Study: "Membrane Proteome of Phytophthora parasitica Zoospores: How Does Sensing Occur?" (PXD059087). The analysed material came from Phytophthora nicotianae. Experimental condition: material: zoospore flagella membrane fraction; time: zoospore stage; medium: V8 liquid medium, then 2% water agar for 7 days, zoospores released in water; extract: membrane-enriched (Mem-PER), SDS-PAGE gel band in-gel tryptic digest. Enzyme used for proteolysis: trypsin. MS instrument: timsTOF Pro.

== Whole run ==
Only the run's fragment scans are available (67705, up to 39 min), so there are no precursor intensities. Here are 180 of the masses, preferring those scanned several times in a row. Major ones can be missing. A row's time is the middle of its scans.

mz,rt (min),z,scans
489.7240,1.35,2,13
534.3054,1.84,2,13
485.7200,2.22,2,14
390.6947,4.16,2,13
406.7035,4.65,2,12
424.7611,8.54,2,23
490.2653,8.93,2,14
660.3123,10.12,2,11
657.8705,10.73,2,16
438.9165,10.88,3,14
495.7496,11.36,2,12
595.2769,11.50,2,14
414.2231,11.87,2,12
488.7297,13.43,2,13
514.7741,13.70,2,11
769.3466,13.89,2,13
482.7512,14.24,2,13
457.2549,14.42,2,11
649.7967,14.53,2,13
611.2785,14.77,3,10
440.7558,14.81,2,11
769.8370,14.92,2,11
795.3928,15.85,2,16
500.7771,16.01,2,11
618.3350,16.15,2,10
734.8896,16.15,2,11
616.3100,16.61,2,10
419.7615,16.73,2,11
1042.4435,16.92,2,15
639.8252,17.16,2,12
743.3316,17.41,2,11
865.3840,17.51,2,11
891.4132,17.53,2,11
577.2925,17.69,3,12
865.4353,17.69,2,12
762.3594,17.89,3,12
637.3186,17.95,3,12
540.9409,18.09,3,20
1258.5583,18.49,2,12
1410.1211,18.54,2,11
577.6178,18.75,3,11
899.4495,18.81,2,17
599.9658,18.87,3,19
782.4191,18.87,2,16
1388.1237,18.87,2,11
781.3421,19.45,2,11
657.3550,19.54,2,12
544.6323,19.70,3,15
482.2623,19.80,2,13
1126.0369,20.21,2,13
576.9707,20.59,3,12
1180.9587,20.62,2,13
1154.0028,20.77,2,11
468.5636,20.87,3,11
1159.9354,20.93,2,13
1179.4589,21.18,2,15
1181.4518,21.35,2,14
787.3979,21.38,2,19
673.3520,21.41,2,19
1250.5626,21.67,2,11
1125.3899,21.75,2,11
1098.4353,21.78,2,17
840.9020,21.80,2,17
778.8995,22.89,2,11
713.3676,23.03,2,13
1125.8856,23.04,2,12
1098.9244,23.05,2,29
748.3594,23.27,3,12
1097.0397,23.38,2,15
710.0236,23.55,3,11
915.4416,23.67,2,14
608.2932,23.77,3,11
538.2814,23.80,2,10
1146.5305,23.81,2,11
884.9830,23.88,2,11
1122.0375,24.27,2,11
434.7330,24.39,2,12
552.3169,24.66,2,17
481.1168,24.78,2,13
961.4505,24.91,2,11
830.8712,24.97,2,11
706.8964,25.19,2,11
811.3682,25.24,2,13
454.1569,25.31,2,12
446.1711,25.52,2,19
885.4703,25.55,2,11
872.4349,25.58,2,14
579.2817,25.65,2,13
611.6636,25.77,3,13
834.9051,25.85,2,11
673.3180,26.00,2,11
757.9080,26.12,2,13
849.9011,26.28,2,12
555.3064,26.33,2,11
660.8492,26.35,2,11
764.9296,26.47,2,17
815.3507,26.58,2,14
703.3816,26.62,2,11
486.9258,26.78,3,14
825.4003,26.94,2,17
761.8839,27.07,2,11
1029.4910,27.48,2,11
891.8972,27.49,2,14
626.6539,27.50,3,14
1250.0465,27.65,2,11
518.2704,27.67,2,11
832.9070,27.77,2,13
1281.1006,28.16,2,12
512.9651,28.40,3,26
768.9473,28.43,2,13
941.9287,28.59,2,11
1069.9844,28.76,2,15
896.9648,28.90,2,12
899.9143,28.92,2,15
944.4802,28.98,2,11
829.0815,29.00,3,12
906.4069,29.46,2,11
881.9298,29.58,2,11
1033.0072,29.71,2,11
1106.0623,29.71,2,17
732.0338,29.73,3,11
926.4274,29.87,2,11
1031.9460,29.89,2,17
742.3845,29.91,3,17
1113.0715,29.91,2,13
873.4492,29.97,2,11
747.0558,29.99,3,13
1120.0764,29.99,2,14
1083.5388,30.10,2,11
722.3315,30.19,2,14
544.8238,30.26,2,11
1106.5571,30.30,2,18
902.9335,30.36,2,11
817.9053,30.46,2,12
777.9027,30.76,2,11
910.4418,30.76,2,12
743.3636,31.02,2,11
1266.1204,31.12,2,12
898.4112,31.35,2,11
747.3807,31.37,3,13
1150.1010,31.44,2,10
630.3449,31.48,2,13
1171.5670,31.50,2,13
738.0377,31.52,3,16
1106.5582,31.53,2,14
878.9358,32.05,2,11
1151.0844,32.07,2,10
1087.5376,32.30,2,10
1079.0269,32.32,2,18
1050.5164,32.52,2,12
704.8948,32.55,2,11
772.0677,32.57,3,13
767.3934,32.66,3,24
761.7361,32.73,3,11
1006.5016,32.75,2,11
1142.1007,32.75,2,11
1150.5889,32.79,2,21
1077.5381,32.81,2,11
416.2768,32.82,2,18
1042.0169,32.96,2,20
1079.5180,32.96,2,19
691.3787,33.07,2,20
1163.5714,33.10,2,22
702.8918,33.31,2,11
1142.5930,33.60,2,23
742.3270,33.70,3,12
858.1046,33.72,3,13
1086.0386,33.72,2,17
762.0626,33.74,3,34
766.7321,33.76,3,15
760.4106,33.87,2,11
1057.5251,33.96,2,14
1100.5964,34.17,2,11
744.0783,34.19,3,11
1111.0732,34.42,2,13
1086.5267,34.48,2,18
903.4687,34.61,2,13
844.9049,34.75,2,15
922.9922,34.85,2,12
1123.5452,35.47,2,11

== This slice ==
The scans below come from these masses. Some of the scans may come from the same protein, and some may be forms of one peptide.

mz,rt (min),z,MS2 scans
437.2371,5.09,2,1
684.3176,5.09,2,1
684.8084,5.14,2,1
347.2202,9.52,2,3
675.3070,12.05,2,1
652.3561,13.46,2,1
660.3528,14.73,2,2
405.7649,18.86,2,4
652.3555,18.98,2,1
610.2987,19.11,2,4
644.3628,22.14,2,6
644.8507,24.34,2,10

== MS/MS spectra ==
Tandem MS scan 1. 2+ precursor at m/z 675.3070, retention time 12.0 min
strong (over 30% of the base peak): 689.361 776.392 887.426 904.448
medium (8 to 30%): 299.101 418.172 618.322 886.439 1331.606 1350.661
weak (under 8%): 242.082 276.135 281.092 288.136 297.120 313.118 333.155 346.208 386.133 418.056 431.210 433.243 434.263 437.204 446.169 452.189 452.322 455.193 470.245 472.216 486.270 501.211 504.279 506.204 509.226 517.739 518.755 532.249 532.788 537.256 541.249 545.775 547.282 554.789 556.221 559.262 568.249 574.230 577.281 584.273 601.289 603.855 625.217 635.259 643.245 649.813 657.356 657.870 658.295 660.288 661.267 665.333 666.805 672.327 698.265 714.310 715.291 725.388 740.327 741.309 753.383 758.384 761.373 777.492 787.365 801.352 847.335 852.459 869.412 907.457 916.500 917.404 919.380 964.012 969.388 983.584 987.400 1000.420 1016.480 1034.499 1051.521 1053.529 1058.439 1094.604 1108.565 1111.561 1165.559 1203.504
Best match: SD[-18.0106]GGFQSANASAGAK (confidence 0.60); else S[-18.0106]DGGFQSANASAGAK (confidence 0.25)
The site of the modification is ambiguous.
Source protein: Guanine nucleotide-binding protein subunit beta (L916_20344, W2HXC8)
Fragments explained for the leading candidate:
346.208  y4
433.243  y5
504.279  y6
618.322  y7
689.361  y8
776.392  y9
904.448  y10
1051.521  y11
1165.559  y13
299.101  b4
446.169  b5
574.230  b6
661.267  b7
1203.504  b14
486.270  y6-H2O
601.289  y7-NH3
672.327  y8-NH3
758.384  y9-H2O
886.439  y10-H2O
887.426  y10-NH3
1034.499  y11-NH3
545.775  y12-H2O++
281.092  b4-H2O
556.221  b6-H2O
643.245  b7-H2O
418.172  a5
666.805  precursor-NH3++
276.135  FQ internal
333.155  GFQ internal

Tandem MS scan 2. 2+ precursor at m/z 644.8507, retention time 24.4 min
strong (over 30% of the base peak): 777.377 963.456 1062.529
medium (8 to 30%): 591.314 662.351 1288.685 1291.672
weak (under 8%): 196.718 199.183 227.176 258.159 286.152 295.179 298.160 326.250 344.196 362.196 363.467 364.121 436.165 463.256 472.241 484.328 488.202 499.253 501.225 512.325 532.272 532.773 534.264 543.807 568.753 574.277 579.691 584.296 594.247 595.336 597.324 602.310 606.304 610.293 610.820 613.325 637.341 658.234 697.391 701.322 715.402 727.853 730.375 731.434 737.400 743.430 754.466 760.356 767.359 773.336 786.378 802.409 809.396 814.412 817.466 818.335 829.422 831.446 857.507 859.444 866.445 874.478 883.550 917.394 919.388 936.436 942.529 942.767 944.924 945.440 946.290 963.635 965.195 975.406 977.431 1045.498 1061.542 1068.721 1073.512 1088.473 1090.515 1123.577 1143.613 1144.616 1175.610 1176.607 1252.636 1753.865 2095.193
Best match: LIVWN[+0.9840]AQTTNK (confidence 0.99)
Source protein: Guanine nucleotide-binding protein subunit beta (L916_20344, W2HXC8)
Peaks accounted for:
463.256  y4
591.314  y5
662.351  y6
777.377  y7
963.456  y8
1062.529  y9
1175.610  y10
227.176  b2
326.250  b3
512.325  b4
344.196  y3-H2O
760.356  y7-NH3
945.440  y8-H2O
1045.498  y9-NH3
199.183  a2
484.328  a4

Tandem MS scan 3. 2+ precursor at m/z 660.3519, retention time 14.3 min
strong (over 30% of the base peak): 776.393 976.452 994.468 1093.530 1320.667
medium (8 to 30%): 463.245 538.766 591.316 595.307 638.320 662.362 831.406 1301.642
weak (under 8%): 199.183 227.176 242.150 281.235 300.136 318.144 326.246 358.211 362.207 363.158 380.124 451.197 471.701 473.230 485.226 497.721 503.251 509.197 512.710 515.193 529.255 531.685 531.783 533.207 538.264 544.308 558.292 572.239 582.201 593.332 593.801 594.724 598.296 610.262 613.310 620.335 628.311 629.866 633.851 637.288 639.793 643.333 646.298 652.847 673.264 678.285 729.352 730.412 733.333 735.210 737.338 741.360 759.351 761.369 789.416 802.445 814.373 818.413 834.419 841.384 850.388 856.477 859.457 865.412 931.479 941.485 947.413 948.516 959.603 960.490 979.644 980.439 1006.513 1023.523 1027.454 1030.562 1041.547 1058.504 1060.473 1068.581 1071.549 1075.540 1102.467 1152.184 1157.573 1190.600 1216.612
Compared with scan 2, this peptide measures about 31.00 Da heavier. The peaks in common include that scan's b2, b3, y4 and y5. Moved by the same mass: scan 2's y8 to 994.468, y9 to 1093.530.
Best match: LIVW[+31.9898]NAQTTNK (confidence 0.90)
Source protein: Guanine nucleotide-binding protein subunit beta (L916_20344, W2HXC8)
Peaks accounted for:
362.207  y3
463.245  y4
591.316  y5
776.393  y7
994.468  y8
1093.530  y9
227.176  b2
326.246  b3
544.308  b4
759.351  y7-NH3
976.452  y8-H2O
538.264  y9-H2O++
595.307  y10-NH3++
941.485  b8-NH3
1041.547  b9-H2O
199.183  a2
318.144  VW[+31.9898] internal

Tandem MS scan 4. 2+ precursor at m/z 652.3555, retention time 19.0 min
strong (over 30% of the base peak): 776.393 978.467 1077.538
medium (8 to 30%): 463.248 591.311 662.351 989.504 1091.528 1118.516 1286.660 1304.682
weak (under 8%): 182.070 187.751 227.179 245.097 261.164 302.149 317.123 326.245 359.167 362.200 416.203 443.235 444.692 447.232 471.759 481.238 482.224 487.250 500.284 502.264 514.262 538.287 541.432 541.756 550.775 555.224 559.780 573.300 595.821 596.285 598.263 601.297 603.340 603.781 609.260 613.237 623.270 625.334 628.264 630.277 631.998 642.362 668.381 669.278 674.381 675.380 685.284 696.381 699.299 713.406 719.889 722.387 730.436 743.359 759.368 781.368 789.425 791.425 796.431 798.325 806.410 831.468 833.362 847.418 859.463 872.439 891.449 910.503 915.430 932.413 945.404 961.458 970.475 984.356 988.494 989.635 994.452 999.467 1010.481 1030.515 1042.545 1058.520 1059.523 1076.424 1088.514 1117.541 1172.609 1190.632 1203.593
Against scan 2, the neutral mass is about 15.01 Da heavier. Shared peaks include that scan's b2, b3, y4, y5 and y6. Moved by the same mass: scan 2's y8 to 978.467, y9 to 1077.538, y10 to 1190.632.
Best match: LIVW[+15.9949]NAQTTNK (confidence 0.90)
Source protein: Guanine nucleotide-binding protein subunit beta (L916_20344, W2HXC8)
Peaks accounted for:
362.200  y3
463.248  y4
591.311  y5
662.351  y6
776.393  y7
978.467  y8
1077.538  y9
1190.632  y10
595.821  y10++
227.179  b2
326.245  b3
642.362  b5
713.406  b6
573.300  y5-H2O
759.368  y7-NH3
1059.523  y9-H2O
1172.609  y10-H2O
625.334  b5-NH3
696.381  b6-NH3
302.149  VW[+15.9949] internal
317.123  W[+15.9949]N internal

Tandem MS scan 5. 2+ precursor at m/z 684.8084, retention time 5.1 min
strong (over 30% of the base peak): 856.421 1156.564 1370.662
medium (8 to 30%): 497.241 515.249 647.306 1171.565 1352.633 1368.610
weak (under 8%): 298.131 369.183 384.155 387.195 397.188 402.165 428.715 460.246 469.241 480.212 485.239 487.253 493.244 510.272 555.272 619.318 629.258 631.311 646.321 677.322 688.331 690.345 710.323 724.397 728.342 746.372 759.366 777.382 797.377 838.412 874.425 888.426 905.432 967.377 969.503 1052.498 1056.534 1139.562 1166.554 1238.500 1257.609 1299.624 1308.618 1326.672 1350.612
Best match: SDGGFQSAN[+0.9840]ASAGAK (confidence 0.35)
Source protein: Guanine nucleotide-binding protein subunit beta (L916_20344, W2HXC8), if the peptide is right
Peaks accounted for:
619.318  y7
690.345  y8
777.382  y9
905.432  y10
1052.498  y11
555.272  y12++
1166.554  y13
487.253  y6-NH3
759.366  y9-H2O
888.426  y10-NH3
1368.610  precursor

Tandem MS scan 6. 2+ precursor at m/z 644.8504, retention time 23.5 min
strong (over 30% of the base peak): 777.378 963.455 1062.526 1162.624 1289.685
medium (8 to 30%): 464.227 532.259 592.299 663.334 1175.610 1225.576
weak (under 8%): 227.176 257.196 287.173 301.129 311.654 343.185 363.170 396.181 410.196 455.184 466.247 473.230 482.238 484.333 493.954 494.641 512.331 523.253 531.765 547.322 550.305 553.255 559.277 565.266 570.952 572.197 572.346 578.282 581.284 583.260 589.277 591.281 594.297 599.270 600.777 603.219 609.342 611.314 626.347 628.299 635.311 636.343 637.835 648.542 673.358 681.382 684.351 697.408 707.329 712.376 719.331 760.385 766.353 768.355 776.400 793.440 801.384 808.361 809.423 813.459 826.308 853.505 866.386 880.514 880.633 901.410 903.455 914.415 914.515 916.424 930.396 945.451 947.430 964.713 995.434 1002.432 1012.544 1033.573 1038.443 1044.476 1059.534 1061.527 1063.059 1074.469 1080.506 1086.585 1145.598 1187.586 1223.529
Same precursor as scan 2. A modification may sit on another residue here, which would move the fragments between the two sites. The peaks in common include that scan's b2, b4, y7, y8, y9 and y10.
Best match: LIVWNAQ[+0.9840]TTNK (confidence 0.70); else LIVWNAQTTN[+0.9840]K (confidence 0.25)
The site of the modification is ambiguous.
Source protein: Guanine nucleotide-binding protein subunit beta (L916_20344, W2HXC8)
Fragments explained for the leading candidate:
592.299  y5
663.334  y6
777.378  y7
963.455  y8
482.238  y8++
1062.526  y9
531.765  y9++
1175.610  y10
227.176  b2
512.331  b4
697.408  b6
945.451  y8-H2O
473.230  y8-H2O++
523.253  y9-NH3++
609.342  b5-NH3
809.423  b7-NH3
484.333  a4
636.343  precursor-NH3++
301.129  WN internal

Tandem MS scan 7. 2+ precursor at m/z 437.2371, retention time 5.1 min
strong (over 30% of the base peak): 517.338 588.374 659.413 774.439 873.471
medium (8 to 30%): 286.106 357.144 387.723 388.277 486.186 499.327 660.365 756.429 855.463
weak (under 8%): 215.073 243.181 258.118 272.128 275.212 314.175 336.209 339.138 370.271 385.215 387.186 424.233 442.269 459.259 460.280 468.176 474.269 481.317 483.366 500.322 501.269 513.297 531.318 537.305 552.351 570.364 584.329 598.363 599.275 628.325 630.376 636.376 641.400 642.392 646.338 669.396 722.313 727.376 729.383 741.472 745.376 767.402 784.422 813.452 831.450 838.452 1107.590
Best match: [+42.0106]-GDAAELKK (confidence 0.99)
Source protein: Guanine nucleotide-binding protein subunit beta (L916_20344, W2HXC8)
Peaks accounted for:
275.212  y2
517.338  y4
588.374  y5
659.413  y6
774.439  y7
387.723  y7++
286.106  b3
357.144  b4
486.186  b5
599.275  b6
727.376  b7
499.327  y4-H2O
570.364  y5-H2O
641.400  y6-H2O
642.392  y6-NH3
756.429  y7-H2O
339.138  b4-H2O
468.176  b5-H2O
873.471  precursor
272.128  AAE internal
314.175  AEL internal
442.269  AELK internal

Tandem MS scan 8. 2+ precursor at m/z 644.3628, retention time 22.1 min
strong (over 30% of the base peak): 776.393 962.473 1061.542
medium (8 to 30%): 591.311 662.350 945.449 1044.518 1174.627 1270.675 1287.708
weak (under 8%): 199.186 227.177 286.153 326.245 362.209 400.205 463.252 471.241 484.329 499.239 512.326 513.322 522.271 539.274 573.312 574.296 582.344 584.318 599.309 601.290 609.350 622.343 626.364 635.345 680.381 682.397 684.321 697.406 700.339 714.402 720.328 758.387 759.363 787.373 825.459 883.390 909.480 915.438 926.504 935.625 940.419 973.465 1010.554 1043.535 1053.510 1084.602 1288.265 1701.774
Against scan 2, the neutral mass is about 0.98 Da lighter. Shared peaks include that scan's b2, b3, b4, y4, y5 and y6. Moved by the same mass: scan 2's y7 to 776.393, y8 to 962.473, y9 to 1061.542, y10 to 1174.627.
Best match: LIVWNAQTTNK (confidence 0.99)
Source protein: Guanine nucleotide-binding protein subunit beta (L916_20344, W2HXC8)
Peaks accounted for:
362.209  y3
463.252  y4
591.311  y5
662.350  y6
776.393  y7
962.473  y8
1061.542  y9
1174.627  y10
227.177  b2
326.245  b3
512.326  b4
626.364  b5
697.406  b6
825.459  b7
926.504  b8
758.387  y7-H2O
759.363  y7-NH3
945.449  y8-NH3
1043.535  y9-H2O
1044.518  y9-NH3
522.271  y9-H2O++
680.381  b6-NH3
909.480  b8-NH3
484.329  a4
1287.708  precursor

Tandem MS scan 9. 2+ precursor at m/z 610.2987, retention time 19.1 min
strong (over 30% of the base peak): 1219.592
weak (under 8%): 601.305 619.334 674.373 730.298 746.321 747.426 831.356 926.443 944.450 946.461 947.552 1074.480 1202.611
Best match: C[+39.9949]ESLKETIEK (confidence 0.40)
Source protein: Guanine nucleotide-binding protein subunit beta (L916_20344, W2HXC8), if the peptide is right
Peaks accounted for:
619.334  y5
747.426  y6
947.552  y8
730.298  b6
831.356  b7
944.450  b8
926.443  b8-H2O
1219.592  precursor

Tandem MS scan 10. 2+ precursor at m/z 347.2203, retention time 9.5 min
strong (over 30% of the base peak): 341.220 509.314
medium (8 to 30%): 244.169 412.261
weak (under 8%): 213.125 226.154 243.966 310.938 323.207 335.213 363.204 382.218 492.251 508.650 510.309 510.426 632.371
Best match: AIPAPPK (confidence 0.85)
Source protein: Guanine nucleotide-binding protein subunit beta (L916_20344, W2HXC8)
Peaks accounted for:
244.169  y2
341.220  y3
412.261  y4
509.314  y5
226.154  y2-H2O
323.207  y3-H2O
335.213  b4-H2O
363.204  PAPP internal

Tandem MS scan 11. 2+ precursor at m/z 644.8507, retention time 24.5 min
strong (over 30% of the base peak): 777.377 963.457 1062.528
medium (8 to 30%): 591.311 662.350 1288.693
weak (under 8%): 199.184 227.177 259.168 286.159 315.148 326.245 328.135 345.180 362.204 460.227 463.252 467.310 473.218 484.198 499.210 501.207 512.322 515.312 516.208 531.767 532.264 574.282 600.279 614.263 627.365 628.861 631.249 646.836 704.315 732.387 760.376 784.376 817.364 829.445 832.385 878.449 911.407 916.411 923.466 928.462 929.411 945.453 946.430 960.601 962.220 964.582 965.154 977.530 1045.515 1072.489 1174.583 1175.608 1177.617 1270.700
Same precursor as scan 2 and at about the same time. Shared peaks include that scan's b4, y4, y5, y6, y7, y8, y9 and y10.
Best match: LIVWN[+0.9840]AQTTNK (confidence 0.99)
Source protein: Guanine nucleotide-binding protein subunit beta (L916_20344, W2HXC8)
Peaks accounted for:
362.204  y3
463.252  y4
591.311  y5
662.350  y6
777.377  y7
963.457  y8
1062.528  y9
531.767  y9++
1175.608  y10
227.177  b2
326.245  b3
512.322  b4
345.180  y3-NH3
574.282  y5-NH3
945.453  y8-H2O
946.430  y8-NH3
199.184  a2
1288.693  precursor

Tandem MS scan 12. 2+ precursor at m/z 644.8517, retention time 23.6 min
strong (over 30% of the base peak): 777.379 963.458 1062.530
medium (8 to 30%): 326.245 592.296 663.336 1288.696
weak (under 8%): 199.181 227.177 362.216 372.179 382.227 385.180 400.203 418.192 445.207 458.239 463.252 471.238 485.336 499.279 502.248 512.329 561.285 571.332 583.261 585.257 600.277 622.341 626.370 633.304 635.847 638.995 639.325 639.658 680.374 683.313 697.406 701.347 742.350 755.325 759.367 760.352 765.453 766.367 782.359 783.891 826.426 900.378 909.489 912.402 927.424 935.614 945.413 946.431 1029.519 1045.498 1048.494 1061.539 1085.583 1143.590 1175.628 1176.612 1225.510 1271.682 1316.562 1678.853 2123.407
Same precursor as scan 2. A modification may sit on another residue here, which would move the fragments between the two sites. Recurring here: that scan's b2, b3, b4, y4, y7, y8, y9 and y10.
Best match: LIVWNAQ[+0.9840]TTNK (confidence 0.98)
Source protein: Guanine nucleotide-binding protein subunit beta (L916_20344, W2HXC8)
Peaks accounted for:
463.252  y4
592.296  y5
663.336  y6
777.379  y7
963.458  y8
1062.530  y9
1175.628  y10
227.177  b2
326.245  b3
512.329  b4
626.370  b5
697.406  b6
759.367  y7-H2O
760.352  y7-NH3
946.431  y8-NH3
1045.498  y9-NH3
680.374  b6-NH3
909.489  b8-H2O
199.181  a2
635.847  precursor-H2O++
1288.696  precursor
400.203  VWN internal
471.238  VWNA internal

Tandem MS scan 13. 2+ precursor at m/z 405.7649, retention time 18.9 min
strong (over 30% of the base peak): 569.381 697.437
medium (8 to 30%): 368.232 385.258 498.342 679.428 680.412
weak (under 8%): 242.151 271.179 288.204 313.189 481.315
Best match: IQAIPLR (confidence 0.99)
Source protein: Guanine nucleotide-binding protein subunit beta (L916_20344, W2HXC8)
Peaks accounted for:
288.204  y2
385.258  y3
498.342  y4
569.381  y5
697.437  y6
242.151  b2
313.189  b3
271.179  y2-NH3
368.232  y3-NH3
481.315  y4-NH3
680.412  y6-NH3

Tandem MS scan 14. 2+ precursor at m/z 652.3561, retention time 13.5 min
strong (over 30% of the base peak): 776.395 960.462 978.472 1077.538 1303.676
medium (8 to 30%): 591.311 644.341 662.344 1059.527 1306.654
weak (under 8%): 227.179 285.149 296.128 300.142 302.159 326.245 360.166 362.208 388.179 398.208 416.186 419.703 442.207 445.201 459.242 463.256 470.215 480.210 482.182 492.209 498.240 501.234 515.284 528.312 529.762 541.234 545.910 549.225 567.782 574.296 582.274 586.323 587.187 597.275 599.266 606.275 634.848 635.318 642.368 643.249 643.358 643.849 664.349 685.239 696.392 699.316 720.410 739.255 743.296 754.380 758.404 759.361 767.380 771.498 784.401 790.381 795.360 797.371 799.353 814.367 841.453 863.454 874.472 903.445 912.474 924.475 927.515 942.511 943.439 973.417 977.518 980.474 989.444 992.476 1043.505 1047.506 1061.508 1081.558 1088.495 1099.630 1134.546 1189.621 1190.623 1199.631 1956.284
Same precursor as scan 4, but 6 min earlier. The peaks in common include scan 4's y3, y4, y5, y6, y7, y8, y9 and y10.
Best match: LIVW[+15.9949]NAQTTNK (confidence 0.90)
Source protein: Guanine nucleotide-binding protein subunit beta (L916_20344, W2HXC8)
Peaks accounted for:
362.208  y3
463.256  y4
591.311  y5
662.344  y6
776.395  y7
978.472  y8
1077.538  y9
1190.623  y10
227.179  b2
326.245  b3
528.312  b4
642.368  b5
841.453  b7
942.511  b8
574.296  y5-NH3
644.341  y6-H2O
759.361  y7-NH3
960.462  y8-H2O
1059.527  y9-H2O
643.358  precursor-H2O++
643.849  precursor-NH3++

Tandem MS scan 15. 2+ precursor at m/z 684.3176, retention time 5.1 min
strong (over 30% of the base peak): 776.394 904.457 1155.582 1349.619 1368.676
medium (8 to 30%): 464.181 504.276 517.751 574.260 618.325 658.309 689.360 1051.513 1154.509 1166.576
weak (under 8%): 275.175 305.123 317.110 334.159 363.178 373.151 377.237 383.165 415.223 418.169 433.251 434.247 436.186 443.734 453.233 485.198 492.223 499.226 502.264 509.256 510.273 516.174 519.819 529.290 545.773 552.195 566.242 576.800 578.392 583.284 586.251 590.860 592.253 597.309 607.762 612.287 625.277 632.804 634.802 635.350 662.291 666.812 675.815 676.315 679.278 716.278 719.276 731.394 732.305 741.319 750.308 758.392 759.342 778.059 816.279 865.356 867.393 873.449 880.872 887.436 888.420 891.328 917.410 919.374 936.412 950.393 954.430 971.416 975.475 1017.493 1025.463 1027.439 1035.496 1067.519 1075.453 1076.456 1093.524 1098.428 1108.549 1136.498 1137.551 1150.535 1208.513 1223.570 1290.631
Best match: SDGGFQSANASAGAK (confidence 0.99)
Source protein: Guanine nucleotide-binding protein subunit beta (L916_20344, W2HXC8)
Peaks accounted for:
275.175  y3
433.251  y5
504.276  y6
618.325  y7
689.360  y8
776.394  y9
904.457  y10
1051.513  y11
1108.549  y12
583.284  y13++
317.110  b4
464.181  b5
679.278  b7
750.308  b8
415.223  y5-H2O
758.392  y9-H2O
887.436  y10-NH3
517.751  y11-NH3++
545.773  y12-H2O++
732.305  b8-H2O
1075.453  b12-H2O
436.186  a5
675.815  precursor-NH3++
1076.456  b12-H2O isotope

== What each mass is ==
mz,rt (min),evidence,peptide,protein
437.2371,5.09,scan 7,[+42.0106]-GDAAELKK,Guanine nucleotide-binding protein subunit beta (W2HXC8)
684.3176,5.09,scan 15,SDGGFQSANASAGAK,Guanine nucleotide-binding protein subunit beta (W2HXC8)
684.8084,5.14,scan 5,SDGGFQSAN[+0.9840]ASAGAK (only a guess),"Guanine nucleotide-binding protein subunit beta (W2HXC8), if the peptide is right"
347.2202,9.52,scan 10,AIPAPPK,Guanine nucleotide-binding protein subunit beta (W2HXC8)
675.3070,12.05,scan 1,SD[-18.0106]GGFQSANASAGAK (site uncertain),Guanine nucleotide-binding protein subunit beta (W2HXC8)
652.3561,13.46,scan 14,LIVW[+15.9949]NAQTTNK,Guanine nucleotide-binding protein subunit beta (W2HXC8)
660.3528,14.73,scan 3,LIVW[+31.9898]NAQTTNK,Guanine nucleotide-binding protein subunit beta (W2HXC8)
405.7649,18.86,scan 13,IQAIPLR,Guanine nucleotide-binding protein subunit beta (W2HXC8)
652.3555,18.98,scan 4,LIVW[+15.9949]NAQTTNK,Guanine nucleotide-binding protein subunit beta (W2HXC8)
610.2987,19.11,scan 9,C[+39.9949]ESLKETIEK (only a guess),"Guanine nucleotide-binding protein subunit beta (W2HXC8), if the peptide is right"
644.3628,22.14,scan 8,LIVWNAQTTNK,Guanine nucleotide-binding protein subunit beta (W2HXC8)
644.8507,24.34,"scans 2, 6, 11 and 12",LIVWN[+0.9840]AQTTNK,Guanine nucleotide-binding protein subunit beta (W2HXC8)

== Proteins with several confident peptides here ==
- Scans 1, 2, 3, 4, 6, 7, 8, 10, 11, 12, 13, 14 and 15: 5 peptides of Guanine nucleotide-binding protein subunit beta (L916_20344, W2HXC8). These scans cover residues 2-9, 26-47 and 80-97 of its 344 residues. Scans 5 and 9 may belong here too.